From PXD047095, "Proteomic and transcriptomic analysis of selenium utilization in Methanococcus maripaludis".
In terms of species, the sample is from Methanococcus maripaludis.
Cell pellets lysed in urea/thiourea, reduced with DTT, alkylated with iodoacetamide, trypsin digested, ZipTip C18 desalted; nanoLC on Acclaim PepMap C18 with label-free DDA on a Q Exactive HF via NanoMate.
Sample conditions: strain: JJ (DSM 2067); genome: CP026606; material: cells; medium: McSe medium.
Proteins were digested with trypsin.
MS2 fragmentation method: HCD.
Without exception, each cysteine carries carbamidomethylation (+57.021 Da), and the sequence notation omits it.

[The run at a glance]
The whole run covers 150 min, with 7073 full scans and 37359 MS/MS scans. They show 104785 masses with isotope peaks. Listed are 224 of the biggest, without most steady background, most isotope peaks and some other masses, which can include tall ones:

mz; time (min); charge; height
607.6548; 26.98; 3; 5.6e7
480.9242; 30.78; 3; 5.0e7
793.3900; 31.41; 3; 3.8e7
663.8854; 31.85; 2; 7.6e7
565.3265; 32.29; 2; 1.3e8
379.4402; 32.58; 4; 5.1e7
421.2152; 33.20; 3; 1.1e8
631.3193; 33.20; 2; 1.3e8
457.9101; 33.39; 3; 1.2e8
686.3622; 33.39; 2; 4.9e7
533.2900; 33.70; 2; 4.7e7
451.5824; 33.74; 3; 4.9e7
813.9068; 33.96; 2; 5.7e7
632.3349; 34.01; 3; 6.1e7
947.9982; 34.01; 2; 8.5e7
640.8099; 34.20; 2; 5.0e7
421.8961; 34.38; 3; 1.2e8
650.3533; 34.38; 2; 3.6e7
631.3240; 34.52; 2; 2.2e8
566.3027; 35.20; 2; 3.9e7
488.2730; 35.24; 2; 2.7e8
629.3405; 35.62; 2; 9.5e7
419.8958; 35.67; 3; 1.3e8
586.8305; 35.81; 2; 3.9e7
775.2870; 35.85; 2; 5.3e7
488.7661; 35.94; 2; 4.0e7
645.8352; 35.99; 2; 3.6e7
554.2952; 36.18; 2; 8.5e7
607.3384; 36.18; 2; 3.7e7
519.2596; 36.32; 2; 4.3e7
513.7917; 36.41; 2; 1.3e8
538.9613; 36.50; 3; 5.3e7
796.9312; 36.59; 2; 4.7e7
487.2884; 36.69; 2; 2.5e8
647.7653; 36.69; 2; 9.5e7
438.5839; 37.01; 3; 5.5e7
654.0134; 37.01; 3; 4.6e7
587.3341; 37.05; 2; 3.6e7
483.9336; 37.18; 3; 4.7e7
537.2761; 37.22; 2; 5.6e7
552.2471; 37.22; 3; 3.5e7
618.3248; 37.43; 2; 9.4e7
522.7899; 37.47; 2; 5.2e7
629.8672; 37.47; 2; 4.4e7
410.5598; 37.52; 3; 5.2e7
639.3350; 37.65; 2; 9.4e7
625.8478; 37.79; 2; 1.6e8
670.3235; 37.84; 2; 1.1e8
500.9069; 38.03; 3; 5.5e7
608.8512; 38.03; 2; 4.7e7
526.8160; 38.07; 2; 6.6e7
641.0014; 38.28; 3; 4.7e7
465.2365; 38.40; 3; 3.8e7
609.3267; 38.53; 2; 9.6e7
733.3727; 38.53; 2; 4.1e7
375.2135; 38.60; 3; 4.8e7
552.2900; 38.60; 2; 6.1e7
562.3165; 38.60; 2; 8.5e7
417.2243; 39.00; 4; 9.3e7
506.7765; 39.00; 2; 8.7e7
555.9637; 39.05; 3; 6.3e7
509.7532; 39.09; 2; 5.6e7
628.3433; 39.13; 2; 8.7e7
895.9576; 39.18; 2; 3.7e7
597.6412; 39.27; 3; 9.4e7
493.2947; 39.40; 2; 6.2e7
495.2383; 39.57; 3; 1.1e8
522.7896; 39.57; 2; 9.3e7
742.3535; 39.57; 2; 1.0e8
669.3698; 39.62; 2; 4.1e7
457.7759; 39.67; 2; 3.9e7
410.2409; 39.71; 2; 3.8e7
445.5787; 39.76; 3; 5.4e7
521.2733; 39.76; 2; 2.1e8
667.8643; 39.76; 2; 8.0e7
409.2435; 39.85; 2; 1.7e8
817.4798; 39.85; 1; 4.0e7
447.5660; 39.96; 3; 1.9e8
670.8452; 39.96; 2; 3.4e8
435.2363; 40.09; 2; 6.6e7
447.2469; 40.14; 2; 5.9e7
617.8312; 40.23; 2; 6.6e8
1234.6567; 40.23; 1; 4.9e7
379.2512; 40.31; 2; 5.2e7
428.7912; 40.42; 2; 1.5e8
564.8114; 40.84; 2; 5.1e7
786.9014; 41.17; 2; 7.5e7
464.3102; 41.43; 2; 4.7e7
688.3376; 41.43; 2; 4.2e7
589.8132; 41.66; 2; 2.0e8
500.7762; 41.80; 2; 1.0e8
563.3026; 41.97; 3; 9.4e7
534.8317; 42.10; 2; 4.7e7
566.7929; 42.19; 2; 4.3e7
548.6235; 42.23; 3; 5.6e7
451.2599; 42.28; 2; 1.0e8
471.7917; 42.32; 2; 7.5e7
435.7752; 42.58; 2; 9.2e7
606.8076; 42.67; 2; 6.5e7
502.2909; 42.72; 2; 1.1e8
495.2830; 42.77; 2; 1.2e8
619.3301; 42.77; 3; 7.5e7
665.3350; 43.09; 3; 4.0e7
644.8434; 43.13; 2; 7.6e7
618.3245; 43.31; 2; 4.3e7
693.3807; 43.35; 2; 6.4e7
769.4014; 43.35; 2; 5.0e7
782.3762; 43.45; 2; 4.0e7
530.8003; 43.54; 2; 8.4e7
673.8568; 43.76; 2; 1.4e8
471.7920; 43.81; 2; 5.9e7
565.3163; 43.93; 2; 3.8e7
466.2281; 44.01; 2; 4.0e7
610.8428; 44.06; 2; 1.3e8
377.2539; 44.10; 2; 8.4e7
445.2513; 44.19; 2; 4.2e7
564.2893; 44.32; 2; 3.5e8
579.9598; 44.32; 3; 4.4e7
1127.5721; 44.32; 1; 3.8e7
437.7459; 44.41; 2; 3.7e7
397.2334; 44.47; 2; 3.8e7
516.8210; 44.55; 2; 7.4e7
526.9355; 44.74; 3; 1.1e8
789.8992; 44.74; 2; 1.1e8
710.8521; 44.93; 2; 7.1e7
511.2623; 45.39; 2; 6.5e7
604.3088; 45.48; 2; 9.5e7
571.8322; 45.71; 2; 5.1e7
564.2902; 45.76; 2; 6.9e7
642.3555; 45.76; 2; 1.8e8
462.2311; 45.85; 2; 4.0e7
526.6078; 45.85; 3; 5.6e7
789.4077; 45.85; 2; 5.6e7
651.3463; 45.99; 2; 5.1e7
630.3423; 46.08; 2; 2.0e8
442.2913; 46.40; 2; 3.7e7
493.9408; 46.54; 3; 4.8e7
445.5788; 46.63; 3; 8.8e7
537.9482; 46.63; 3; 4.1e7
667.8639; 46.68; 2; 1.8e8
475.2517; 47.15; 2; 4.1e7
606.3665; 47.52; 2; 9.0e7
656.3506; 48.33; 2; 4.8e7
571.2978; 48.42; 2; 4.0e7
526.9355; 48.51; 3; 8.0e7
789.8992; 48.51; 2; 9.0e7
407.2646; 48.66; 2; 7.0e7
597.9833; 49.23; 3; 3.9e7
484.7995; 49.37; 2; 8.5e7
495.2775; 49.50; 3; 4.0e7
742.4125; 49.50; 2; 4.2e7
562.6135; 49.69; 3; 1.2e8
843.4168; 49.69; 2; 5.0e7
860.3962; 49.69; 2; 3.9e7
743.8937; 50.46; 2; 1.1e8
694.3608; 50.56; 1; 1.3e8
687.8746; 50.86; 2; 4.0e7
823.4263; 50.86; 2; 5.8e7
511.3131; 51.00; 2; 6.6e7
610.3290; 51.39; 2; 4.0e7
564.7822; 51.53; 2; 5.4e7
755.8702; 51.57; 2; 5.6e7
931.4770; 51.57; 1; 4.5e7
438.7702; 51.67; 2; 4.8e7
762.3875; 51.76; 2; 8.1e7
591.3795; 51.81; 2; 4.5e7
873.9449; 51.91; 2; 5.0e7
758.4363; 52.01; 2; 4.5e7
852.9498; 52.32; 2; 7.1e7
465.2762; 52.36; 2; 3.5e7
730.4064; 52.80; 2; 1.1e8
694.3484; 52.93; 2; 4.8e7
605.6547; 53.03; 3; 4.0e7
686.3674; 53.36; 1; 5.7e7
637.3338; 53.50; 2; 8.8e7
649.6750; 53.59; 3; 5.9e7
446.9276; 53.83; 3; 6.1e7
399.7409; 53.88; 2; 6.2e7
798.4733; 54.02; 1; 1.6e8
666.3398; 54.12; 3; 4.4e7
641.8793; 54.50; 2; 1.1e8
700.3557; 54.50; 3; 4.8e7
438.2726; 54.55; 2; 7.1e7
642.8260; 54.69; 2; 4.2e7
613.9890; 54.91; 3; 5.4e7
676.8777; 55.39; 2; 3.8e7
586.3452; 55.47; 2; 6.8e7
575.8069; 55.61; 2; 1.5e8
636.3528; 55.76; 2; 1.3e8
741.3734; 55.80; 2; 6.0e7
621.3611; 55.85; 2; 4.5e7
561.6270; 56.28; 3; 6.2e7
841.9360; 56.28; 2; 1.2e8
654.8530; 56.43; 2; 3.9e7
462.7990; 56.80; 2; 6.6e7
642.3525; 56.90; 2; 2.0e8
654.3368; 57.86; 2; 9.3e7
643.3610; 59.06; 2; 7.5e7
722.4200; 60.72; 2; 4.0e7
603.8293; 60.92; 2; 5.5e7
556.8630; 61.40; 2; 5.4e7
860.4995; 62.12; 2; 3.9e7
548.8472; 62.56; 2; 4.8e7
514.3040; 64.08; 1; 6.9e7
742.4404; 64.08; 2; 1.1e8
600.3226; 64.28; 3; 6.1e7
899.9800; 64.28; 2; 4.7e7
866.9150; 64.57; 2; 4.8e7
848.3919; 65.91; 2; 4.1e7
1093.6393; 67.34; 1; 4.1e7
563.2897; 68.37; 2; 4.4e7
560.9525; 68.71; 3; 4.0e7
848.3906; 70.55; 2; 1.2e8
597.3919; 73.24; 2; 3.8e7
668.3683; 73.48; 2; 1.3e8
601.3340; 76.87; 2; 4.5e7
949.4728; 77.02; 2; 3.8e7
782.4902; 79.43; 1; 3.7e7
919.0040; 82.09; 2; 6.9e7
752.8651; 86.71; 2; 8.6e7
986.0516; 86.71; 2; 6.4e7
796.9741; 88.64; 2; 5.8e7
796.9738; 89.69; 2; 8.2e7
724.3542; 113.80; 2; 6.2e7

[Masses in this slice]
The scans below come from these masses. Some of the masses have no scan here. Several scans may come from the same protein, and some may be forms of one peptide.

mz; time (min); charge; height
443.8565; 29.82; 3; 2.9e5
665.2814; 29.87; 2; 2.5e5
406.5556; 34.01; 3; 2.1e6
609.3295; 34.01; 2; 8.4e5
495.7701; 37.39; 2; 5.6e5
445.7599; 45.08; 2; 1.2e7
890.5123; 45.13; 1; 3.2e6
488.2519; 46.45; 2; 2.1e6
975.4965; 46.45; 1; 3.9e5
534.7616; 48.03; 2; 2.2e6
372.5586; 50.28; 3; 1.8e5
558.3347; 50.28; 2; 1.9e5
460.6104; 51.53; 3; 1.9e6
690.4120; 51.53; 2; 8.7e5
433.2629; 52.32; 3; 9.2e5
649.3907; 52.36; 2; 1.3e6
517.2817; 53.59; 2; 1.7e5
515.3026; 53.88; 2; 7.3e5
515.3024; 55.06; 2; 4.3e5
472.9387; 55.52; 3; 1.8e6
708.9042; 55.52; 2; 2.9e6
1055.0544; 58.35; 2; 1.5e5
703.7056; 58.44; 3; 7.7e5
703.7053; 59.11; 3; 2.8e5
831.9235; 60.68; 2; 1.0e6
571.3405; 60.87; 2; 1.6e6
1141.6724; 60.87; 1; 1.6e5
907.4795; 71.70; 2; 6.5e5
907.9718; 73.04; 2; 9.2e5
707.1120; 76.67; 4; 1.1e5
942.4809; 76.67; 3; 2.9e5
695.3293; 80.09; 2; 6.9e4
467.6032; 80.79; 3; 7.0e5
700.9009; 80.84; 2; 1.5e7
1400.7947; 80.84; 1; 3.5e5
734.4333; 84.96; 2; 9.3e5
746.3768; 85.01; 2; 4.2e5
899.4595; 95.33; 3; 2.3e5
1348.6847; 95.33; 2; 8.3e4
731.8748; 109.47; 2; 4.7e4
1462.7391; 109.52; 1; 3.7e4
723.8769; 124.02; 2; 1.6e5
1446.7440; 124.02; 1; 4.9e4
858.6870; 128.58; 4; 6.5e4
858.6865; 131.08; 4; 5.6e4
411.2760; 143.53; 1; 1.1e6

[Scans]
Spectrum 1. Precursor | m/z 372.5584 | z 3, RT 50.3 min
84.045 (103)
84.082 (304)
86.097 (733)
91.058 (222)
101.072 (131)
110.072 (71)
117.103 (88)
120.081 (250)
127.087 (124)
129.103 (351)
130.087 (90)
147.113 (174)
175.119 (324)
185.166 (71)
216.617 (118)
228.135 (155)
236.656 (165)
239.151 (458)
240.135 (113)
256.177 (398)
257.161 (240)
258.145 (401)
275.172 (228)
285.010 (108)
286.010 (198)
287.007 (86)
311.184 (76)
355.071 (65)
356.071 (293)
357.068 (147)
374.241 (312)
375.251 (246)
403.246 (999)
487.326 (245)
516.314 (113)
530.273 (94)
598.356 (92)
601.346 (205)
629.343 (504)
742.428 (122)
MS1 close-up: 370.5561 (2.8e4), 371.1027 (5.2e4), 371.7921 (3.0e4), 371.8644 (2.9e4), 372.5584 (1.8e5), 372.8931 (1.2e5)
Explained peaks: 147.113 is y1; 275.172 is y2; 374.241 is y3; 487.326 is y4; 256.177 is b2; 403.246 is b3; 629.343 is b5; 742.428 is b6; 129.103 is y1-H2O; 130.087 is y1-NH3; 257.161 is y2-H2O; 258.145 is y2-NH3; 598.356 is y5-H2O; 239.151 is b2-NH3; 375.251 is a3; 601.346 is a5; 228.135 is VQ internal; 530.273 is RFPE internal; 84.045 is immonium E-H2O; 84.082 is immonium K-NH3; 86.097 is immonium L/I; 101.072 is immonium Q; 120.081 is immonium F
Proposed peptide: VRFPELVQK
Est. probability: 99%
From: Coenzyme F420 hydrogenase subunit gamma (frhG, A0A7J9P684)

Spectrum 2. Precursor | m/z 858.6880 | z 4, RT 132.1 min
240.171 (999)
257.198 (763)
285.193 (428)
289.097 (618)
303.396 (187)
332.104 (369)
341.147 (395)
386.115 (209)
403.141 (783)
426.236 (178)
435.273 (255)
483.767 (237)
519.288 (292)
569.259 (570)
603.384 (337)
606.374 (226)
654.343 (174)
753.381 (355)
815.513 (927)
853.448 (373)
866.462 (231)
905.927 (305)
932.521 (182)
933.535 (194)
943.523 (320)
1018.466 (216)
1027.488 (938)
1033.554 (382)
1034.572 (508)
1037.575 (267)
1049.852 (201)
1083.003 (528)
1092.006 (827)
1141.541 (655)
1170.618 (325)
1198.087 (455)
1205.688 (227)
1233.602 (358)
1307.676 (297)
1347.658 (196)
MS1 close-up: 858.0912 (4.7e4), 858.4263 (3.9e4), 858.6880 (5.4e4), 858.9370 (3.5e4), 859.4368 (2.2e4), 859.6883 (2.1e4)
Explained peaks: 603.384 is y5; 1033.554 is y9; 1170.618 is y10; 1307.676 is y11; 654.343 is y11^2; 905.927 is y15^2; 1027.488 is y18^2; 1092.006 is y19^2; 1141.541 is y20^2; 1198.087 is y21^2; 1233.602 is y22^2; 1347.658 is y24^2; 1049.852 is y28^3; 285.193 is b2; 853.448 is b7; 483.767 is b8^2; 1037.575 is b9; 519.288 is b9^2; 1083.003 is y19-H2O^2; 257.198 is a2; 341.147 is PEN internal; 569.259 is PENID internal
Proposed peptide: K[Carbamyl]IPENIDIALVEGSVCLDDHHSVEDILTTR
Est. probability: 40%
Other possibilities: other (60%)
From: Coenzyme F420 hydrogenase subunit gamma (frhG, A0A7J9P684), if the peptide is right

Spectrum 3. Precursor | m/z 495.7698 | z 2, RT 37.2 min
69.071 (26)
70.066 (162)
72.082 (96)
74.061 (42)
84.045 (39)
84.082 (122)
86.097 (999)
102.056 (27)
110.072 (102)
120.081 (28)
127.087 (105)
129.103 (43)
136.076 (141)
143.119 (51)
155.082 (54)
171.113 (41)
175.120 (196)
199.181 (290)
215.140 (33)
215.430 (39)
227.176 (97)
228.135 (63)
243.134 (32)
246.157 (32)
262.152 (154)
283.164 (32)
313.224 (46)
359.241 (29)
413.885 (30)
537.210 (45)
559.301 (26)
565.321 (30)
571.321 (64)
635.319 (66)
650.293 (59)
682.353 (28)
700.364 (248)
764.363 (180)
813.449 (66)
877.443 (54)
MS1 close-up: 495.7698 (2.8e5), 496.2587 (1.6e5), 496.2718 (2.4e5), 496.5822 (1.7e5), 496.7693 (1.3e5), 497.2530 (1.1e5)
Explained peaks: 175.120 is y1; 246.157 is y2; 359.241 is y3; 635.319 is y5; 764.363 is y6; 877.443 is y7; 227.176 is b2; 571.321 is y5-CH4SO; 700.364 is y6-CH4SO; 813.449 is y7-CH4SO; 199.181 is a2; 215.140 is LE-CO internal; 243.134 is LE internal; 84.045 is immonium E-H2O; 86.097 is immonium L/I; 102.056 is immonium E
Proposed peptide: ILEEM[Oxidation]IAR
Est. probability: 99%
From: Flagellar protein FlaI (HNP86_000052, A0A7J9NRD8)

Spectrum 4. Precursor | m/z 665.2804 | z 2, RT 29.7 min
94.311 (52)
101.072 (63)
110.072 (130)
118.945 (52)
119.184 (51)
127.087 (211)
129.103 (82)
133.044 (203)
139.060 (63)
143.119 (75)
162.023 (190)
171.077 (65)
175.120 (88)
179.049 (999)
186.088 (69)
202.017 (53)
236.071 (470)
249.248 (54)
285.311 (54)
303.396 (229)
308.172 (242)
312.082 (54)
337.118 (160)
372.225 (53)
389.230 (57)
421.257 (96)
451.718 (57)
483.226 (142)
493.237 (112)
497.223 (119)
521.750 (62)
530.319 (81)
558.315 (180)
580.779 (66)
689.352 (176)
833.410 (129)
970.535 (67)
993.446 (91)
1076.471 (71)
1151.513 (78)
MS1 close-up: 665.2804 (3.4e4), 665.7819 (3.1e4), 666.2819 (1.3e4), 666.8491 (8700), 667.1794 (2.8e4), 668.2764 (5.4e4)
Explained peaks: 179.049 is y1; 236.071 is y2; 337.118 is y3; 308.172 is b3; 421.257 is b4; 558.315 is b5; 689.352 is b6; 833.410 is b8; 993.446 is b9; 497.223 is b9^2; 1151.513 is b11; 1076.471 is b10-H2O; 143.119 is a2; 530.319 is a5; 110.072 is immonium H; 133.044 is immonium C(cam)
Proposed peptide: VAHIHMSGCTGC
Est. probability: 99%
From: Coenzyme F420 hydrogenase subunit gamma (frhG, A0A7J9P684)

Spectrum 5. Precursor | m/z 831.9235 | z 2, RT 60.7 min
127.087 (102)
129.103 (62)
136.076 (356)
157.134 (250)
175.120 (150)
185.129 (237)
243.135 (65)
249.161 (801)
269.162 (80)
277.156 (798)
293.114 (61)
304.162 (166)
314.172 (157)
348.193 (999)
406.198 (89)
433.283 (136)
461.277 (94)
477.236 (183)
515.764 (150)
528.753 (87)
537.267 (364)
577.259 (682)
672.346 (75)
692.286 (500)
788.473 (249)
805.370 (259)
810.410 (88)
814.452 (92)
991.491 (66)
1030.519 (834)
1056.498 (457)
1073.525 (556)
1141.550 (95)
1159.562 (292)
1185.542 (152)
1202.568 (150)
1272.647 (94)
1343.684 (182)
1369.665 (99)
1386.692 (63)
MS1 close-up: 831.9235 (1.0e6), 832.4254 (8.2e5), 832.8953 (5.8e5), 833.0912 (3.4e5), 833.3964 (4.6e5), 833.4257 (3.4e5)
Explained peaks: -
Proposed peptide: unknown

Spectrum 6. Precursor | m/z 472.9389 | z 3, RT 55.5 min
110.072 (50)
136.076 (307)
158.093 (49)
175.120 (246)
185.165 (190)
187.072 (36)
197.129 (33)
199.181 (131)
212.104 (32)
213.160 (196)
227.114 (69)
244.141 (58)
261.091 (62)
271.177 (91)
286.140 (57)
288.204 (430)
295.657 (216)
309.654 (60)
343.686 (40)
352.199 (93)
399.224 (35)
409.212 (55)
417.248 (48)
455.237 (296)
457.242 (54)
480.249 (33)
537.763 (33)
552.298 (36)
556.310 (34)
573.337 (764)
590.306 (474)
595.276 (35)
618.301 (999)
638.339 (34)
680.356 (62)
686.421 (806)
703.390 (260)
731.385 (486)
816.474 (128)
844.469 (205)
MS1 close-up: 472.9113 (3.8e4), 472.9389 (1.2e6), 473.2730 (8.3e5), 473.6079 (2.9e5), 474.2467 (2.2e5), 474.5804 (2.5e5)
Explained peaks: 175.120 is y1; 288.204 is y2; 417.248 is y3; 573.337 is y5; 686.421 is y6; 244.141 is b2; 455.237 is b4; 618.301 is b5; 309.654 is b5^2; 731.385 is b6; 844.469 is b7; 158.093 is y1-NH3; 271.177 is y2-NH3; 457.242 is y4-NH3; 556.310 is y5-NH3; 227.114 is b2-NH3; 590.306 is a5; 703.390 is a6; 816.474 is a7; 185.165 is IV-CO internal; 187.072 is GE internal; 212.104 is PN internal; 213.160 is IV internal; 286.140 is VGE internal; 399.224 is IVGE internal; 136.076 is immonium Y
Proposed peptide: SRPNYIIVGEIR
Est. probability: 99%
From: Flagellar protein FlaI (HNP86_000052, A0A7J9NRD8)

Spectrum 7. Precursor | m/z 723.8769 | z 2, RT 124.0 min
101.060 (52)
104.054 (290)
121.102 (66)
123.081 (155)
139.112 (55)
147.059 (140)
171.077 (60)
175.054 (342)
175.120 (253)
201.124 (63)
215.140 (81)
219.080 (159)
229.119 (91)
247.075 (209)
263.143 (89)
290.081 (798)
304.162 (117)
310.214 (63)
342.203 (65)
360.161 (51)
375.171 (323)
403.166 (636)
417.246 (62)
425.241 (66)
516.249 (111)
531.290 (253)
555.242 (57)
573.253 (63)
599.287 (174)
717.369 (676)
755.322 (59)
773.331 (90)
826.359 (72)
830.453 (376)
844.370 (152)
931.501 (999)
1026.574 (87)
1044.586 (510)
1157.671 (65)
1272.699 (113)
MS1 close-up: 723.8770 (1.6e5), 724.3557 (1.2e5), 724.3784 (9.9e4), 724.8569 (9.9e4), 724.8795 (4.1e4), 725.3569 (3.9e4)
Explained peaks: 175.120 is y1; 304.162 is y2; 417.246 is y3; 531.290 is y4; 717.369 is y5; 830.453 is y6; 931.501 is y7; 1044.586 is y8; 1157.671 is y9; 1272.699 is y10; 175.054 is b1; 290.081 is b2; 403.166 is b3; 516.249 is b4; 1026.574 is y8-H2O; 599.287 is b5-H2O; 147.059 is a1; 375.171 is a3; 201.124 is DL-CO internal; 215.140 is LT internal; 229.119 is DL internal; 342.203 is DLL internal; 104.054 is immonium M
Proposed peptide: [Carbamyl]-MDLLTLWNLER
Est. probability: 90%
From: Ornithine carbamoyltransferase (argF, Q6LZS1)

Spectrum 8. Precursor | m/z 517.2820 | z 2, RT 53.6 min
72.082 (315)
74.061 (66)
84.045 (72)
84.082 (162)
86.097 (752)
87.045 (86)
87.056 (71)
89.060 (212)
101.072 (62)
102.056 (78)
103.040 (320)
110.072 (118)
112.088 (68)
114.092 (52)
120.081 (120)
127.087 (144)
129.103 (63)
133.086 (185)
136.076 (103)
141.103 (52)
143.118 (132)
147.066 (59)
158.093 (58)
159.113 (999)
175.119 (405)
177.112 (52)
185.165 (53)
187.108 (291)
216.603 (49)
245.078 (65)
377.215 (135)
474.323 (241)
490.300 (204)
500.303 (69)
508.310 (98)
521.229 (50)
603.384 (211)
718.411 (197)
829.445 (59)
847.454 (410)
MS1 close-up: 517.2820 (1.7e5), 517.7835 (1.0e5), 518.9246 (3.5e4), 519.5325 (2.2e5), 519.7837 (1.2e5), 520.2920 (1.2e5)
Explained peaks: 175.119 is y1; 377.215 is y3; 490.300 is y4; 603.384 is y5; 718.411 is y6; 847.454 is y7; 187.108 is b2; 158.093 is y1-NH3; 829.445 is y7-H2O; 159.113 is a2; 245.078 is ED internal; 72.082 is immonium V; 74.061 is immonium T; 84.045 is immonium E-H2O; 86.097 is immonium L/I; 102.056 is immonium E; 112.088 is immonium R-NH3
Proposed peptide: SVEDILTTR
Est. probability: 99%
From: Coenzyme F420 hydrogenase subunit gamma (frhG, A0A7J9P684)

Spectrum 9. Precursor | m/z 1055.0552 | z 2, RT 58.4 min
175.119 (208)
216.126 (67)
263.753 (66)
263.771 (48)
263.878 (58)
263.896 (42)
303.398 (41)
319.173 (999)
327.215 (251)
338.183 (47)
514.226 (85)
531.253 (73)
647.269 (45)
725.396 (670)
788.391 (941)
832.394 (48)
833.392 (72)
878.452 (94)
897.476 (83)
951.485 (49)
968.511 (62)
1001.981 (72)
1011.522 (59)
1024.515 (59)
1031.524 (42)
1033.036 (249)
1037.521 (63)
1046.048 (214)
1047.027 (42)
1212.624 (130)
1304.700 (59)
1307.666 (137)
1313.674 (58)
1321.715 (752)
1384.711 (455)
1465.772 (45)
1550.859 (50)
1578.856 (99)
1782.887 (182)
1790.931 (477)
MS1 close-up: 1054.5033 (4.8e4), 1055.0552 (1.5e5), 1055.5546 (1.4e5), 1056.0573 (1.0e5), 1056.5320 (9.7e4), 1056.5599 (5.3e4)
Explained peaks: 175.119 is y1; 319.173 is y3; 531.253 is y5; 788.391 is y8; 1212.624 is y12; 1313.674 is y13; 1384.711 is y14; 1782.887 is y18; 327.215 is b3; 725.396 is b7; 897.476 is b9; 1321.715 is b13; 1465.772 is b15; 1578.856 is b16; 1790.931 is b18; 514.226 is y5-NH3; 1550.859 is a16; 1046.048 is precursor-H2O^2
Proposed peptide: IGRPVSDATPIVDGSLPDGSR
Est. probability: 90%
From: Flagellar protein FlaI (HNP86_000052, A0A7J9NRD8)

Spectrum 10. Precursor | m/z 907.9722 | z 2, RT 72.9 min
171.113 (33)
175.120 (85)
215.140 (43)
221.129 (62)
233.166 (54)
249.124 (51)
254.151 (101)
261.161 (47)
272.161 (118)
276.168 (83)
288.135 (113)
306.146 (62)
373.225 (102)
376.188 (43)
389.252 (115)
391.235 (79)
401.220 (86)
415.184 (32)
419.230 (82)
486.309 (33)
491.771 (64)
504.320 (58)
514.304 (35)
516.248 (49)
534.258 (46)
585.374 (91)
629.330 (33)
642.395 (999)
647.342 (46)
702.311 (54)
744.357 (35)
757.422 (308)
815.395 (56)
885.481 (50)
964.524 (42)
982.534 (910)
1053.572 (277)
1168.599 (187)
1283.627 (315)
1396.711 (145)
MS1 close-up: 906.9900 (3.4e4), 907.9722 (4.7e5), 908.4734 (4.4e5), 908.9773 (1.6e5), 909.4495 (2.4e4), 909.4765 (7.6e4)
Explained peaks: 175.120 is y1; 276.168 is y2; 389.252 is y3; 585.374 is y5; 642.395 is y6; 757.422 is y7; 885.481 is y8; 982.534 is y9; 491.771 is y9^2; 1053.572 is y10; 1168.599 is y11; 1283.627 is y12; 1396.711 is y13; 171.113 is b2; 272.161 is b3; 419.230 is b4; 647.342 is b6; 964.524 is y9-H2O; 254.151 is b3-H2O; 401.220 is b4-H2O; 514.304 is b5-H2O; 629.330 is b6-H2O; 744.357 is b7-H2O; 815.395 is b8-H2O; 391.235 is a4; 215.140 is LT internal; 221.129 is TF-CO internal; 233.166 is FL-CO internal; 249.124 is TF internal; 261.161 is FL internal; 288.135 is GTF-H2O internal; 306.146 is GTF internal; 376.188 is FLD internal; 415.184 is LDDA internal
Proposed peptide: LGTFLDDAPQN[Deamidated]GPVLTR
Est. probability: 99%
From: Helix-turn-helix transcriptional regulator (H0S71_07855, A0A8T3W890)

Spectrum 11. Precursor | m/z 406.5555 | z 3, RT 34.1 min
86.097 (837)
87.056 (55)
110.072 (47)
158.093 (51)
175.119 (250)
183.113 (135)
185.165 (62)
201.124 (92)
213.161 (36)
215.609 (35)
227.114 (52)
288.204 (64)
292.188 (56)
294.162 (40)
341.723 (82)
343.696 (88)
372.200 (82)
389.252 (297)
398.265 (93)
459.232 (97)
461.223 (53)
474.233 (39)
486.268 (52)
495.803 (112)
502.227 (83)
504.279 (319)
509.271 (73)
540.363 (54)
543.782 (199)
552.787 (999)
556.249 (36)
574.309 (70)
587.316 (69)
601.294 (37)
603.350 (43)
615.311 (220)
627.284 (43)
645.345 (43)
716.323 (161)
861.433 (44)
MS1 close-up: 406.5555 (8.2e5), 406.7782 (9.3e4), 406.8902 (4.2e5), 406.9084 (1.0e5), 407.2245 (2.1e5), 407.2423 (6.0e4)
Explained peaks: 175.119 is y1; 288.204 is y2; 389.252 is y3; 504.279 is y4; 603.350 is y5; 861.433 is y7; 509.271 is y8^2; 552.787 is y9^2; 201.124 is b2; 486.268 is b4; 615.311 is b5; 158.093 is y1-NH3; 543.782 is y9-H2O^2; 183.113 is b2-H2O; 587.316 is a5; 502.227 is SREE internal; 86.097 is immonium L/I
Proposed peptide: ISREEVDTLR
Est. probability: 99%
From: Ribonuclease P protein component 2 (rnp2, P60780)

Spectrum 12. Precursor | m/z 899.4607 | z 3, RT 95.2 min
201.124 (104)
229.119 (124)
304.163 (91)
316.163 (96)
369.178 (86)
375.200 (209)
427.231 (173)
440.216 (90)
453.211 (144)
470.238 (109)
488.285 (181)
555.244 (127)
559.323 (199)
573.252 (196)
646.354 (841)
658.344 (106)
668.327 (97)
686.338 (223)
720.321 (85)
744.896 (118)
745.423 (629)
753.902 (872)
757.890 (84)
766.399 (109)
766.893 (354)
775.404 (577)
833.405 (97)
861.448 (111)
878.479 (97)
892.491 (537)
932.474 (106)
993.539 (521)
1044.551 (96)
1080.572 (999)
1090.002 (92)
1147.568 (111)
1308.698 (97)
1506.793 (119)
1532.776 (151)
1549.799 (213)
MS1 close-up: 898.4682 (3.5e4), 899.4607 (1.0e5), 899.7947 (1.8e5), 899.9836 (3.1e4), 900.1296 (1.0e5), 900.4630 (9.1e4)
Explained peaks: 304.163 is y2; 375.200 is y3; 488.285 is y4; 559.323 is y5; 646.354 is y6; 745.423 is y7; 892.491 is y8; 993.539 is y9; 1080.572 is y10; 1308.698 is y12; 1549.799 is y15; 775.404 is y15^2; 229.119 is b2; 573.252 is b6; 686.338 is b7; 833.405 is b8; 932.474 is b9; 1147.568 is b12; 1532.776 is y15-NH3; 766.399 is y15-H2O^2; 766.893 is y15-NH3^2; 369.178 is b4-H2O; 555.244 is b6-H2O; 668.327 is b7-H2O; 201.124 is a2; 658.344 is a7; 316.163 is SGK[Carbamyl] internal; 470.238 is PGSGK[Carbamyl] internal
Proposed peptide: LDSAEGIFVSGAPGSGK[Carbamyl]STFVSALAER
Est. probability: 90%
From: ATPase (HNP85_001725, A0A8T4CN24)

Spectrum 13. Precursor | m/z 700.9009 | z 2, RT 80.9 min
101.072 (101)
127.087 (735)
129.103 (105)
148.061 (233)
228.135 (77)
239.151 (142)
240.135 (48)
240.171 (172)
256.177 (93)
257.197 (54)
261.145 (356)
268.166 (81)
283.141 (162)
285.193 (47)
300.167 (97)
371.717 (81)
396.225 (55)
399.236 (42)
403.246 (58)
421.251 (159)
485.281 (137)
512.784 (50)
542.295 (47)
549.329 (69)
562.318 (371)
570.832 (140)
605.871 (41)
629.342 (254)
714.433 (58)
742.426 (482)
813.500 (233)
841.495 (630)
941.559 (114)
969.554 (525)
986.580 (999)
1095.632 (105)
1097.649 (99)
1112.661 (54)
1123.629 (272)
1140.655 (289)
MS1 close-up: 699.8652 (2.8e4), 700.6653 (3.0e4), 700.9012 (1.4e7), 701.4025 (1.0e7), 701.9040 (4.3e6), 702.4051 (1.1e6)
Relative to scan 1, the neutral mass is about 285.13 Da heavier. Recurring here: scan 1's b2, b3, b5 and b6.
Explained peaks: 148.061 is y1; 261.145 is y2; 256.177 is b2; 403.246 is b3; 629.342 is b5; 742.426 is b6; 371.717 is b6^2; 841.495 is b7; 421.251 is b7^2; 969.554 is b8; 485.281 is b8^2; 1140.655 is b9; 570.832 is b9^2; 542.295 is y4-H2O; 239.151 is b2-NH3; 1123.629 is b9-NH3; 562.318 is b9-NH3^2; 714.433 is a6; 813.500 is a7; 941.559 is a8; 1112.661 is a9; 228.135 is VQ internal; 257.197 is K[Carbamyl]I-CO internal; 285.193 is K[Carbamyl]I internal; 300.167 is QK[Carbamyl] internal; 399.236 is VQK[Carbamyl] internal; 101.072 is immonium Q
Proposed peptide: VRFPELVQK[Carbamyl]IE
Est. probability: 90%
From: Coenzyme F420 hydrogenase subunit gamma (frhG, A0A7J9P684)

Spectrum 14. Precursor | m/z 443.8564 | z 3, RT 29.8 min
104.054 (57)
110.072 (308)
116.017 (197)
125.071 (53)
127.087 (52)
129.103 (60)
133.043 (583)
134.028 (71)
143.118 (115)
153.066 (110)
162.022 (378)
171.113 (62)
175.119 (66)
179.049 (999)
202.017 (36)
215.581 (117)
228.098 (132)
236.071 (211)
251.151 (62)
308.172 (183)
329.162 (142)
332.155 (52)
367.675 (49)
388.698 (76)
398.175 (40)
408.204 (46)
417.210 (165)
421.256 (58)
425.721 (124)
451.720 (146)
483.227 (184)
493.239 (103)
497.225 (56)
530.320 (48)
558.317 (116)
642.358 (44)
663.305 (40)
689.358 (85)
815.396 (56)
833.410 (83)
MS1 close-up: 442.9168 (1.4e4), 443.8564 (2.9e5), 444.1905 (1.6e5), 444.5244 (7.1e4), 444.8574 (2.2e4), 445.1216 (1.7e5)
The same neutral mass as scan 4, in a different charge state and at about the same time. The peaks in common include scan 4's b3, b4, b5, b6, b8, b9^2, y1 and y2.
Explained peaks: 179.049 is y1; 236.071 is y2; 171.113 is b2; 308.172 is b3; 421.256 is b4; 558.317 is b5; 689.358 is b6; 388.698 is b7^2; 833.410 is b8; 417.210 is b8^2; 497.225 is b9^2; 815.396 is b8-H2O; 408.204 is b8-H2O^2; 143.118 is a2; 530.320 is a5; 251.151 is HI internal; 104.054 is immonium M; 110.072 is immonium H; 133.043 is immonium C(cam)
Proposed peptide: VAHIHMSGCTGC
Est. probability: 99%
From: Coenzyme F420 hydrogenase subunit gamma (frhG, A0A7J9P684)

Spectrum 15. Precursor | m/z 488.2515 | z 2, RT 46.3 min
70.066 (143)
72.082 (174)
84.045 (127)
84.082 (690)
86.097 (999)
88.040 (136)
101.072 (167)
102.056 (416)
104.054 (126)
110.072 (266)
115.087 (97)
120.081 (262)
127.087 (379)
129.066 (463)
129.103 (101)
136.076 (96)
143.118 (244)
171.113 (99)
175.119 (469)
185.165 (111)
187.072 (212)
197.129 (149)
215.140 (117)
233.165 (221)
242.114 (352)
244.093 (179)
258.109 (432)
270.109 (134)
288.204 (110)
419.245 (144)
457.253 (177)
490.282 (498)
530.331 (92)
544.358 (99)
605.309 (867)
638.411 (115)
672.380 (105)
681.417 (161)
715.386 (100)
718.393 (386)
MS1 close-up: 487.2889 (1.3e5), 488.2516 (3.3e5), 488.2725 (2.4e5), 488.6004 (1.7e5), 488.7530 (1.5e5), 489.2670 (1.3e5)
Explained peaks: 175.119 is y1; 288.204 is y2; 419.245 is y3; 490.282 is y4; 605.309 is y5; 718.393 is y6; 129.066 is b2; 258.109 is b3; 101.072 is a2; 187.072 is GE internal; 84.045 is immonium E-H2O; 86.097 is immonium L/I; 88.040 is immonium D; 102.056 is immonium E; 104.054 is immonium M
Proposed peptide: AGEIDAMIR
Est. probability: 99%
From: ATPase (HNP85_001725, A0A8T4CN24)

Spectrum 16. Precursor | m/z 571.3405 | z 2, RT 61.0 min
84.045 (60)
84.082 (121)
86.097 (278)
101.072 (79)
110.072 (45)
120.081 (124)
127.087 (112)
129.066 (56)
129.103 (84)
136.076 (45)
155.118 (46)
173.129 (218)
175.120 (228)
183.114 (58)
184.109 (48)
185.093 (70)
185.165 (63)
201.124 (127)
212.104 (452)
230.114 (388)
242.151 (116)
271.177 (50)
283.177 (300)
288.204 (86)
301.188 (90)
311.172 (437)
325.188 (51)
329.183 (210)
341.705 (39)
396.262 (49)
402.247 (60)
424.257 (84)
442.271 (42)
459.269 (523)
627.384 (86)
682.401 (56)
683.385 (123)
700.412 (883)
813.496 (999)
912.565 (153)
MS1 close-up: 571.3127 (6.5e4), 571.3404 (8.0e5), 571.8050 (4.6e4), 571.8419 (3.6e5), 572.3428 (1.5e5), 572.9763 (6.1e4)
Explained peaks: 175.120 is y1; 288.204 is y2; 402.247 is y3; 459.269 is y4; 700.412 is y6; 813.496 is y7; 912.565 is y8; 129.066 is b2; 230.114 is b3; 329.183 is b4; 442.271 is b5; 271.177 is y2-NH3; 683.385 is y6-NH3; 212.104 is b3-H2O; 311.172 is b4-H2O; 424.257 is b5-H2O; 101.072 is a2; 301.188 is a4; 173.129 is TV-CO internal; 183.114 is TV-H2O internal; 201.124 is TV internal; 242.151 is IQ internal; 84.045 is immonium Q-NH3; 86.097 is immonium L/I
Proposed peptide: GATVIQLGNLR
Est. probability: 99%
From: ATPase (HNP85_001725, A0A8T4CN24)

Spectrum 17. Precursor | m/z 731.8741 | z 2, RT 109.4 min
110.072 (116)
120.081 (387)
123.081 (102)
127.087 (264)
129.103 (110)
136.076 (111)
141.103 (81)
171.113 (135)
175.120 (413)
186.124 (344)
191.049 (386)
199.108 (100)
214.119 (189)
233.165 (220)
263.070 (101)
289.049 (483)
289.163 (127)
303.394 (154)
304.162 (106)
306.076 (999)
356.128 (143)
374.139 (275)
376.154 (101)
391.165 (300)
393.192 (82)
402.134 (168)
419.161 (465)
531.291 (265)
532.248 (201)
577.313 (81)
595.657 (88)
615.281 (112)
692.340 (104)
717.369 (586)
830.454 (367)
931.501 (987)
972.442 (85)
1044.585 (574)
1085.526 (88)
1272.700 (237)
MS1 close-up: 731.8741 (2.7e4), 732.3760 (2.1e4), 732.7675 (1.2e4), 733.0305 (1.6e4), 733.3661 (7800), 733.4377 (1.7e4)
Relative to scan 7, the neutral mass is about 15.99 Da heavier. The peaks in common include scan 7's y1, y2, y4, y5, y6, y7, y8 and y10. Shifted by that mass: scan 7's b1 to 191.049, b2 to 306.076, b3 to 419.161, b4 to 532.248.
Explained peaks: 175.120 is y1; 304.162 is y2; 531.291 is y4; 717.369 is y5; 830.454 is y6; 931.501 is y7; 1044.585 is y8; 1272.700 is y10; 191.049 is b1; 306.076 is b2; 419.161 is b3; 532.248 is b4; 615.281 is b5-H2O; 391.165 is a3
Proposed peptide: [Carbamyl]-M[Oxidation]DLLTLWNLER
Est. probability: 90%
From: Ornithine carbamoyltransferase (argF, Q6LZS1)

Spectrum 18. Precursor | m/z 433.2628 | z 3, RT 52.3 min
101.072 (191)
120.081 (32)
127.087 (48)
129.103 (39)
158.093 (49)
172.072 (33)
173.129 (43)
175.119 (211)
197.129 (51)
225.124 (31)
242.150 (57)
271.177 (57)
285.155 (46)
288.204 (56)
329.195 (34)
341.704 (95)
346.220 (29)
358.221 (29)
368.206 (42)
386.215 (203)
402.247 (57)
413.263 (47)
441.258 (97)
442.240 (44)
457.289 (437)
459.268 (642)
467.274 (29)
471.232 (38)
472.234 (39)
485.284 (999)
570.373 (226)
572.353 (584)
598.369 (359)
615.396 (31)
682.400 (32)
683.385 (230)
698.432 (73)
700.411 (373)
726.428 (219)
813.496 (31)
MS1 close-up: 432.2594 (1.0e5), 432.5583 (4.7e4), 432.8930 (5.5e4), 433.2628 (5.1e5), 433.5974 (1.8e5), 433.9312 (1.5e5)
Compared with scan 16, this peptide measures about 156.10 Da heavier. The peaks in common include scan 16's y1, y2, y3, y4, y6 and y7. Shifted by that mass: scan 16's b3 to 386.215 (b4 here), b4 to 485.284 (b5 here), b5 to 598.369 (b6 here).
Explained peaks: 175.119 is y1; 288.204 is y2; 402.247 is y3; 459.268 is y4; 572.353 is y5; 700.411 is y6; 813.496 is y7; 386.215 is b4; 485.284 is b5; 598.369 is b6; 726.428 is b7; 158.093 is y1-NH3; 271.177 is y2-NH3; 441.258 is y4-H2O; 442.240 is y4-NH3; 683.385 is y6-NH3; 368.206 is b4-H2O; 467.274 is b5-H2O; 358.221 is a4; 457.289 is a5; 570.373 is a6; 698.432 is a7; 172.072 is GN internal; 242.150 is IQ internal; 285.155 is LGN internal; 101.072 is immonium Q
Proposed peptide: RGATVIQLGNLR
Est. probability: 99%
From: ATPase (HNP85_001725, A0A8T4CN24)

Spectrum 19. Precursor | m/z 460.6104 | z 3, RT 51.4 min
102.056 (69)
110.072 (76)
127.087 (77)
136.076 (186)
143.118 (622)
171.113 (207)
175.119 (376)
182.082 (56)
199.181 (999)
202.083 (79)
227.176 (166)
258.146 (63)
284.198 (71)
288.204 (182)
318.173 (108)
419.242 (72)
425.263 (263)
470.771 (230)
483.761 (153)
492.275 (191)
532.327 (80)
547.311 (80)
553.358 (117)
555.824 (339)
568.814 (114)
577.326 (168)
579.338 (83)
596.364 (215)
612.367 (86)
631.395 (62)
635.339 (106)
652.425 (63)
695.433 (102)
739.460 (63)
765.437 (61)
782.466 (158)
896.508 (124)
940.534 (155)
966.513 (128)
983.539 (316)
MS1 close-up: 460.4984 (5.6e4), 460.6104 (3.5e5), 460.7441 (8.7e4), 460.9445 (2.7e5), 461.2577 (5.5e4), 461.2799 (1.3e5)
Explained peaks: 175.119 is y1; 288.204 is y2; 425.263 is y3; 596.364 is y4; 695.433 is y5; 782.466 is y6; 896.508 is y7; 983.539 is y8; 492.275 is y8^2; 577.326 is y10^2; 227.176 is b2; 284.198 is b3; 579.338 is y4-NH3; 765.437 is y6-NH3; 966.513 is y8-NH3; 483.761 is y8-NH3^2; 568.814 is y10-NH3^2; 199.181 is a2; 143.118 is IG-CO internal; 171.113 is IG internal; 202.083 is SN internal; 258.146 is GIS internal; 110.072 is immonium H
Proposed peptide: IIGISNSVK[Carbamyl]HIR
Est. probability: 90%
From: Ribonuclease P protein component 2 (rnp2, P60780)

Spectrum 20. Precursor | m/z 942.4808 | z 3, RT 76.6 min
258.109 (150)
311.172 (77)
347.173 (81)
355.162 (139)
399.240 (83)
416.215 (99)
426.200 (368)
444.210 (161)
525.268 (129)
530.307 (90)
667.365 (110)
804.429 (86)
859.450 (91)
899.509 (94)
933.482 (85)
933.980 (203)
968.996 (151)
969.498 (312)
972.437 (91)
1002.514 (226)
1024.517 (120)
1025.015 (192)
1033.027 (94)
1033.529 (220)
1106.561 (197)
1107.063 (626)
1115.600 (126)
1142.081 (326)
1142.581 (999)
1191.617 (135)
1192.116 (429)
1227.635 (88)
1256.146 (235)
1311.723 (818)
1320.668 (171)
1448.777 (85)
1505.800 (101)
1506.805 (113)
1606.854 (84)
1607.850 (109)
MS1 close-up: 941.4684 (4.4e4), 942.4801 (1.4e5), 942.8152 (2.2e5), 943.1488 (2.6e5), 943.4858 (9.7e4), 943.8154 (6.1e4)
Explained peaks: 530.307 is y5; 667.365 is y6; 1002.514 is y9; 1115.600 is y10; 1311.723 is y12; 1448.777 is y13; 1505.800 is y14; 1606.854 is y15; 933.482 is y17^2; 968.996 is y18^2; 1033.027 is y19^2; 1106.561 is y20^2; 1142.081 is y21^2; 1191.617 is y22^2; 444.210 is b5; 859.450 is y16-NH3^2; 1024.517 is y19-NH3^2; 355.162 is b4-H2O; 426.200 is b5-H2O; 525.268 is b6-H2O; 416.215 is a5; 258.109 is EGA internal; 347.173 is AFQ internal; 969.498 is y18^2 M+1; 1025.015 is y19-NH3^2 M+1; 1033.529 is y19^2 M+1; 1506.805 is y14 M+1; 1607.850 is y15 M+1
Proposed peptide: SVEGAVAFQAMQTGHPVISTFHAANVR
Est. probability: 99%
From: Flagellar protein FlaI (HNP86_000052, A0A7J9NRD8)

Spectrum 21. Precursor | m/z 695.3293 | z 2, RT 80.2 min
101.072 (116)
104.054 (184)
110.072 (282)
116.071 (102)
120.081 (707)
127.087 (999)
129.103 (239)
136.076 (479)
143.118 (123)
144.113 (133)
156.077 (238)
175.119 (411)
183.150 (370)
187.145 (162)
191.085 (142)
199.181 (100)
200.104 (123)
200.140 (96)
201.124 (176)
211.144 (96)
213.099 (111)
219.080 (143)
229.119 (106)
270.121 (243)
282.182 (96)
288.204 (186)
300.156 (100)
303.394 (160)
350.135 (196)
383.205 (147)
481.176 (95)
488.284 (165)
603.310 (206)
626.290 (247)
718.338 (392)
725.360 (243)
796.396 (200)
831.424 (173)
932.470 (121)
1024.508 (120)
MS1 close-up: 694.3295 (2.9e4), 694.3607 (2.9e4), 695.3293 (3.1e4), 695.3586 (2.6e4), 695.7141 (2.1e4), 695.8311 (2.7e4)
Explained peaks: 156.077 is y1; 213.099 is y2; 270.121 is y3; 383.205 is y4; 626.290 is y6; 725.360 is y7; 796.396 is y8; 1024.508 is y10; 219.080 is b2; 481.176 is b4; 191.085 is a2; 300.156 is DLA internal; 350.135 is SFD internal; 104.054 is immonium M; 110.072 is immonium H; 120.081 is immonium F
Proposed peptide: MSFDLAVNELGGH
Est. probability: 99%
From: Ornithine carbamoyltransferase (argF, Q6LZS1)

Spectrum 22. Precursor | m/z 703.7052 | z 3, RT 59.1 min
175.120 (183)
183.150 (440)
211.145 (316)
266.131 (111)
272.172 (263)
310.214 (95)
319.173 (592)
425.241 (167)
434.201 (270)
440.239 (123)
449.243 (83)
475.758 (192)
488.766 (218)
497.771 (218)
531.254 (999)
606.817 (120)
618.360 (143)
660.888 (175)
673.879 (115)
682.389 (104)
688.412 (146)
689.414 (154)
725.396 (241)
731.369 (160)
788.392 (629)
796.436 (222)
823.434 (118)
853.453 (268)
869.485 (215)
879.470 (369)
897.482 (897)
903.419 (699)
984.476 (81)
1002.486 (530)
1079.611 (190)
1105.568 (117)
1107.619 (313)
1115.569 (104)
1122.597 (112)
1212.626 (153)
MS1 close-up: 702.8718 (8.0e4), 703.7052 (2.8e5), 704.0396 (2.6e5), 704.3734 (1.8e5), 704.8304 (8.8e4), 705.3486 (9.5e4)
Same neutral mass as scan 9, in a different charge state. Recurring here: scan 9's b7, b9, y1, y3, y5, y8 and y12.
Explained peaks: 175.120 is y1; 319.173 is y3; 434.201 is y4; 531.254 is y5; 266.131 is y5^2; 731.369 is y7; 788.392 is y8; 903.419 is y9; 1002.486 is y10; 1115.569 is y11; 1212.626 is y12; 606.817 is y12^2; 725.396 is b7; 796.436 is b8; 897.482 is b9; 449.243 is b9^2; 497.771 is b10^2; 1107.619 is b11; 984.476 is y10-H2O; 879.470 is b9-H2O; 440.239 is b9-H2O^2; 488.766 is b10-H2O^2; 869.485 is a9; 183.150 is PI-CO internal; 211.145 is PI internal; 310.214 is PIV internal; 425.241 is PIVD internal
Proposed peptide: IGRPVSDATPIVDGSLPDGSR
Est. probability: 99%
From: Flagellar protein FlaI (HNP86_000052, A0A7J9NRD8)

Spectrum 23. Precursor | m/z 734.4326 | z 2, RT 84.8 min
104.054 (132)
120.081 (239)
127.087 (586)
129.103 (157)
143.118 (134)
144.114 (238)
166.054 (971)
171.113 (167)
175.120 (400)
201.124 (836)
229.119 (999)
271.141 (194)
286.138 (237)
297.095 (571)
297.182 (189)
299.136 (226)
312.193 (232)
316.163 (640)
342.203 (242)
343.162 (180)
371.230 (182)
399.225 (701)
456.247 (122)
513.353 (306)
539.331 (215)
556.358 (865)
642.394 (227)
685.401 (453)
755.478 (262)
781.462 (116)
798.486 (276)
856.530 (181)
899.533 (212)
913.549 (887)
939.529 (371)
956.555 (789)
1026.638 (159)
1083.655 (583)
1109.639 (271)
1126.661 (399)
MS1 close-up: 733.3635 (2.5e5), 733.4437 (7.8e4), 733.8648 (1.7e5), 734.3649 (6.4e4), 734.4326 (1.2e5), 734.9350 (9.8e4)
Explained peaks: 175.120 is y1; 556.358 is y4; 685.401 is y5; 798.486 is y6; 899.533 is y7; 956.555 is y8; 1126.661 is y10; 229.119 is b2; 342.203 is b3; 399.225 is b4; 539.331 is y4-NH3; 781.462 is y6-NH3; 939.529 is y8-NH3; 1109.639 is y10-NH3; 201.124 is a2; 371.230 is a4; 143.118 is IG-CO internal; 171.113 is IG internal
Proposed peptide: DLIGLGTLEPIK[Carbamyl]R
Est. probability: 90%
From: Flagellar protein FlaI (HNP86_000052, A0A7J9NRD8)

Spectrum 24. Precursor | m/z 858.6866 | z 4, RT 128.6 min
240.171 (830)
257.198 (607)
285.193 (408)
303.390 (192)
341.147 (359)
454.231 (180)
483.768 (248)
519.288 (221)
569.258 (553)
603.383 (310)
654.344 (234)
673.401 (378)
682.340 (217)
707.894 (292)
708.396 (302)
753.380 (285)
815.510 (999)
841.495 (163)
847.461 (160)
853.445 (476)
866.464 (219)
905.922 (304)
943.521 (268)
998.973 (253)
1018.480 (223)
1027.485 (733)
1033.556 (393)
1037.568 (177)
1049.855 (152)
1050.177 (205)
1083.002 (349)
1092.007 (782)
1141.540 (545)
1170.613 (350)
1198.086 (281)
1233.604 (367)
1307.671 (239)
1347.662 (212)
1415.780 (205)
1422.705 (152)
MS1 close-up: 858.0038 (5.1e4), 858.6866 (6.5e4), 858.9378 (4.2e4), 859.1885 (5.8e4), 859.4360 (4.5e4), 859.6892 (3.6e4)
Explained peaks: 603.383 is y5; 847.461 is y7; 1033.556 is y9; 1170.613 is y10; 1307.671 is y11; 654.344 is y11^2; 1422.705 is y12; 905.922 is y15^2; 998.973 is y17^2; 1027.485 is y18^2; 1092.007 is y19^2; 1141.540 is y20^2; 1198.086 is y21^2; 1233.604 is y22^2; 1347.662 is y24^2; 1049.855 is y28^3; 285.193 is b2; 853.445 is b7; 483.768 is b8^2; 1037.568 is b9; 519.288 is b9^2; 1018.480 is y18-H2O^2; 1083.002 is y19-H2O^2; 257.198 is a2; 341.147 is PEN internal; 454.231 is IPEN internal; 569.258 is PENID internal; 682.340 is PENIDI internal
Proposed peptide: K[Carbamyl]IPENIDIALVEGSVCLDDHHSVEDILTTR
Est. probability: 85%
Other possibilities: other (15%)
From: Coenzyme F420 hydrogenase subunit gamma (frhG, A0A7J9P684)

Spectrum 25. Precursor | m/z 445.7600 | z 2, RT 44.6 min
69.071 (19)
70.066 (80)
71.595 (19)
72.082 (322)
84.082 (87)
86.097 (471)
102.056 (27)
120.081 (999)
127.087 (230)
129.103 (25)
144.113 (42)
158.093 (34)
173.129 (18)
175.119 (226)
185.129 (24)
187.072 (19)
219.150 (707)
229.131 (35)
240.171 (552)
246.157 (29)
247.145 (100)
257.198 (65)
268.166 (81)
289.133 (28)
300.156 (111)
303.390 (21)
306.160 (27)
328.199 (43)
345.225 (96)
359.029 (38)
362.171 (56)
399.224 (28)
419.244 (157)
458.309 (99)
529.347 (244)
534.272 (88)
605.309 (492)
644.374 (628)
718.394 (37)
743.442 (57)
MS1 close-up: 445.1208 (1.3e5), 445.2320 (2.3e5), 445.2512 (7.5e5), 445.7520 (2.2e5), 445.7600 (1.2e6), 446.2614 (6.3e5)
Explained peaks: 175.119 is y1; 246.157 is y2; 345.225 is y3; 458.309 is y4; 529.347 is y5; 644.374 is y6; 743.442 is y7; 247.145 is b2; 362.171 is b3; 158.093 is y1-NH3; 328.199 is y3-NH3; 219.150 is a2; 185.129 is AI internal; 187.072 is DA internal; 300.156 is DAI internal; 399.224 is VDAI internal; 72.082 is immonium V; 86.097 is immonium L/I; 120.081 is immonium F
Proposed peptide: FVDAIVAR
Est. probability: 99%
From: Ornithine carbamoyltransferase (argF, Q6LZS1)

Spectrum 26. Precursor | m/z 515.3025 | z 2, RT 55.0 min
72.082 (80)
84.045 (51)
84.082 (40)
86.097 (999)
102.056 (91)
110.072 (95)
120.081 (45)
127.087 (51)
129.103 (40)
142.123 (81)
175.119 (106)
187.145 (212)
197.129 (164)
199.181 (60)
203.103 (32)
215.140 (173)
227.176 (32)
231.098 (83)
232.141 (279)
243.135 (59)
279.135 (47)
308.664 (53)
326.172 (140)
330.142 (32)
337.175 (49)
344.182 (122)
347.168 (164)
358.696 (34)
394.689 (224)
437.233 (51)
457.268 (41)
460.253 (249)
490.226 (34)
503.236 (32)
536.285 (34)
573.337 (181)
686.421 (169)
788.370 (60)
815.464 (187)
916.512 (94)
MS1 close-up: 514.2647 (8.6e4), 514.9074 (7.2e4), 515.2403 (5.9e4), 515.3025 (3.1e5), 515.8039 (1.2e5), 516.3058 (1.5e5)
Explained peaks: 175.119 is y1; 232.141 is y2; 347.168 is y3; 460.253 is y4; 573.337 is y5; 686.421 is y6; 815.464 is y7; 916.512 is y8; 215.140 is b2; 344.182 is b3; 457.268 is b4; 330.142 is y3-NH3; 197.129 is b2-H2O; 326.172 is b3-H2O; 187.145 is a2; 199.181 is LI-CO internal; 203.103 is TE-CO internal; 227.176 is LI internal; 231.098 is TE internal; 243.135 is EL internal; 84.045 is immonium E-H2O; 86.097 is immonium L/I; 102.056 is immonium E
Proposed peptide: ITELILDGR
Est. probability: 99%
From: ATPase (HNP85_001725, A0A8T4CN24)

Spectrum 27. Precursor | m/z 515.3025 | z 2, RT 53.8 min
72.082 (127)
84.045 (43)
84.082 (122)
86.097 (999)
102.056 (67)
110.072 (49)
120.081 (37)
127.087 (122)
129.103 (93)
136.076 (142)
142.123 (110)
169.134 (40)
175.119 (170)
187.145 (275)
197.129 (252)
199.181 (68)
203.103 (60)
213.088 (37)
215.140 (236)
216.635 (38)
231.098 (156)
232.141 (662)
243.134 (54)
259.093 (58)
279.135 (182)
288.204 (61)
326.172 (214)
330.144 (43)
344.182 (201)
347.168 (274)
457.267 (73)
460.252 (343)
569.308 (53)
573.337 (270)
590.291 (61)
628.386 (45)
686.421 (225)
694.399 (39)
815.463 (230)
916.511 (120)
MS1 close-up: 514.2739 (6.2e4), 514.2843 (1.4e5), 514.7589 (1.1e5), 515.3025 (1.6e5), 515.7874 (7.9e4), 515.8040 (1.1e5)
The same precursor as scan 26. Shared peaks include scan 26's y1, y2, y3, y4, y5, y6, y7 and y8.
Explained peaks: 175.119 is y1; 232.141 is y2; 347.168 is y3; 460.252 is y4; 573.337 is y5; 686.421 is y6; 815.463 is y7; 916.511 is y8; 215.140 is b2; 344.182 is b3; 457.267 is b4; 330.144 is y3-NH3; 197.129 is b2-H2O; 326.172 is b3-H2O; 187.145 is a2; 203.103 is TE-CO internal; 213.088 is TE-H2O internal; 231.098 is TE internal; 243.134 is EL internal; 84.045 is immonium E-H2O; 86.097 is immonium L/I; 102.056 is immonium E
Proposed peptide: ITELILDGR
Est. probability: 99%
From: ATPase (HNP85_001725, A0A8T4CN24)

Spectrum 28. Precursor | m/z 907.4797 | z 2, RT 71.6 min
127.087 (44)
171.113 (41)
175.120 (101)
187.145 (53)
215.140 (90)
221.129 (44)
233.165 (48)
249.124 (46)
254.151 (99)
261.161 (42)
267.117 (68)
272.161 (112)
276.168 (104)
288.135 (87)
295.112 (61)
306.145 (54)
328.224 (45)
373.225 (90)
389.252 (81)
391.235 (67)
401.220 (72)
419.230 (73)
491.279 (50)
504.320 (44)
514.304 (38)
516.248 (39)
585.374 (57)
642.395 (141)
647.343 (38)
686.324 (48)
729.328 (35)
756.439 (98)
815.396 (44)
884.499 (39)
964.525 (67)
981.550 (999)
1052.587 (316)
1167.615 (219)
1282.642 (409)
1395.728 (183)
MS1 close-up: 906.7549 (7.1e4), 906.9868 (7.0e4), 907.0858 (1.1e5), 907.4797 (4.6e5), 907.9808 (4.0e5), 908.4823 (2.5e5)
Compared with scan 10, this peptide measures about 0.99 Da lighter. The peaks in common include scan 10's b3, b4, b6, y1, y2, y3, y5 and y6. Moved by the same mass, divided by the ion's charge: that scan's y7 to 756.439, y8 to 884.499, y9 to 981.550, y9^2 to 491.279, y10 to 1052.587.
Explained peaks: 175.120 is y1; 276.168 is y2; 389.252 is y3; 585.374 is y5; 642.395 is y6; 756.439 is y7; 884.499 is y8; 981.550 is y9; 491.279 is y9^2; 1052.587 is y10; 1167.615 is y11; 1282.642 is y12; 1395.728 is y13; 171.113 is b2; 272.161 is b3; 419.230 is b4; 647.343 is b6; 964.525 is y9-NH3; 254.151 is b3-H2O; 401.220 is b4-H2O; 514.304 is b5-H2O; 815.396 is b8-H2O; 391.235 is a4; 187.145 is LT-CO internal; 215.140 is LT internal; 221.129 is TF-CO internal; 233.165 is FL-CO internal; 249.124 is TF internal; 261.161 is FL internal; 288.135 is GTF-H2O internal; 306.145 is GTF internal
Proposed peptide: LGTFLDDAPQNGPVLTR
Est. probability: 99%
From: Helix-turn-helix transcriptional regulator (H0S71_07855, A0A8T3W890)

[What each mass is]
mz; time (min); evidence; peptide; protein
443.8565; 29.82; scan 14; VAHIHMSGCTGC; frhG
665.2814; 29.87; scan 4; VAHIHMSGCTGC; frhG
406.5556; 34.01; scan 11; ISREEVDTLR; rnp2
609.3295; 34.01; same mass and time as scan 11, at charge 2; ISREEVDTLR; rnp2
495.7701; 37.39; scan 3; ILEEM[Oxidation]IAR; Flagellar protein FlaI (A0A7J9NRD8)
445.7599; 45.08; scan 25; FVDAIVAR; argF
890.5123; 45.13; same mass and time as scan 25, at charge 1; FVDAIVAR; argF
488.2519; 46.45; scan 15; AGEIDAMIR; ATPase (A0A8T4CN24)
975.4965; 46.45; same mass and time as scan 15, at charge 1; AGEIDAMIR; ATPase (A0A8T4CN24)
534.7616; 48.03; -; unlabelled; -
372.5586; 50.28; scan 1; VRFPELVQK; frhG
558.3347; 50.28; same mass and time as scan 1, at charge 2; VRFPELVQK; frhG
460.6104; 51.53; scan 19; IIGISNSVK[Carbamyl]HIR; rnp2
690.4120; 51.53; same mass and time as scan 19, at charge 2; IIGISNSVK[Carbamyl]HIR; rnp2
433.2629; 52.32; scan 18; RGATVIQLGNLR; ATPase (A0A8T4CN24)
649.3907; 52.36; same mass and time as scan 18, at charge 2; RGATVIQLGNLR; ATPase (A0A8T4CN24)
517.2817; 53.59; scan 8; SVEDILTTR; frhG
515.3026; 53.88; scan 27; ITELILDGR; ATPase (A0A8T4CN24)
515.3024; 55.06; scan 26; ITELILDGR; ATPase (A0A8T4CN24)
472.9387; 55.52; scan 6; SRPNYIIVGEIR; Flagellar protein FlaI (A0A7J9NRD8)
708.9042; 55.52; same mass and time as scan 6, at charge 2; SRPNYIIVGEIR; Flagellar protein FlaI (A0A7J9NRD8)
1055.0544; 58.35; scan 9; IGRPVSDATPIVDGSLPDGSR; Flagellar protein FlaI (A0A7J9NRD8)
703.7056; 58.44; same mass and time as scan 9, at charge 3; IGRPVSDATPIVDGSLPDGSR; Flagellar protein FlaI (A0A7J9NRD8)
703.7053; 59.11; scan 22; IGRPVSDATPIVDGSLPDGSR; Flagellar protein FlaI (A0A7J9NRD8)
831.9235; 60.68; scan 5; unlabelled; -
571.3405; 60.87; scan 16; GATVIQLGNLR; ATPase (A0A8T4CN24)
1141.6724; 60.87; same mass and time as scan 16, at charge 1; GATVIQLGNLR; ATPase (A0A8T4CN24)
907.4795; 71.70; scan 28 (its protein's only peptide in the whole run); LGTFLDDAPQNGPVLTR; Helix-turn-helix transcriptional regulator (A0A8T3W890) (rests on one peptide)
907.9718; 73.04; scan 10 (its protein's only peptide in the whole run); LGTFLDDAPQN[Deamidated]GPVLTR; Helix-turn-helix transcriptional regulator (A0A8T3W890) (rests on one peptide)
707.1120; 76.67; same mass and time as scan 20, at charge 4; SVEGAVAFQAMQTGHPVISTFHAANVR; Flagellar protein FlaI (A0A7J9NRD8)
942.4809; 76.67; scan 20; SVEGAVAFQAMQTGHPVISTFHAANVR; Flagellar protein FlaI (A0A7J9NRD8)
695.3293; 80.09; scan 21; MSFDLAVNELGGH; argF
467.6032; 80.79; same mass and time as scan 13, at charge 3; VRFPELVQK[Carbamyl]IE; frhG
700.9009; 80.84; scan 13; VRFPELVQK[Carbamyl]IE; frhG
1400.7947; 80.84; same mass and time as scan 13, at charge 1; VRFPELVQK[Carbamyl]IE; frhG
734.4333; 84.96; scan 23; DLIGLGTLEPIK[Carbamyl]R; Flagellar protein FlaI (A0A7J9NRD8)
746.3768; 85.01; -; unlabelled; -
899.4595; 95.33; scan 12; LDSAEGIFVSGAPGSGK[Carbamyl]STFVSALAER; ATPase (A0A8T4CN24)
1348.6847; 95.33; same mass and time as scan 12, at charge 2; LDSAEGIFVSGAPGSGK[Carbamyl]STFVSALAER; ATPase (A0A8T4CN24)
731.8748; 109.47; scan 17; [Carbamyl]-M[Oxidation]DLLTLWNLER; argF
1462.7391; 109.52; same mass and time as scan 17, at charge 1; [Carbamyl]-M[Oxidation]DLLTLWNLER; argF
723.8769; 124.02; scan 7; [Carbamyl]-MDLLTLWNLER; argF
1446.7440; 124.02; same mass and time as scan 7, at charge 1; [Carbamyl]-MDLLTLWNLER; argF
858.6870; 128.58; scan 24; K[Carbamyl]IPENIDIALVEGSVCLDDHHSVEDILTTR; frhG
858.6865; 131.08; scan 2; K[Carbamyl]IPENIDIALVEGSVCLDDHHSVEDILTTR (only a guess); frhG, if the peptide is right
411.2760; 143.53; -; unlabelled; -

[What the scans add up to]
- Scans 1, 4, 8, 13, 14 and 24: 5 peptides of Coenzyme F420 hydrogenase subunit gamma (frhG, A0A7J9P684). These scans cover residues 4-15, 60-89 and 232-242 of its 242 residues. Scan 2 may belong here too.
- Scans 3, 6, 9, 20, 22 and 23: 5 peptides of Flagellar protein FlaI (HNP86_000052, A0A7J9NRD8). These scans cover residues 161-173, 221-241, 366-404 and 512-519 of its 546 residues.
- Scans 7, 17, 21 and 25: 3 peptides of Ornithine carbamoyltransferase (argF, Q6LZS1). These scans cover residues 1-11, 52-64 and 91-98 of its 304 residues.
- Scans 11 and 19: 2 peptides of Ribonuclease P protein component 2 (rnp2, P60780). These scans cover residues 67-76 and 94-105 of its 130 residues.
- Scans 12, 15, 16, 18, 26 and 27: 5 peptides of ATPase (HNP85_001725, A0A8T4CN24). These scans cover residues 33-41, 106-114, 223-234 and 272-298 of its 630 residues.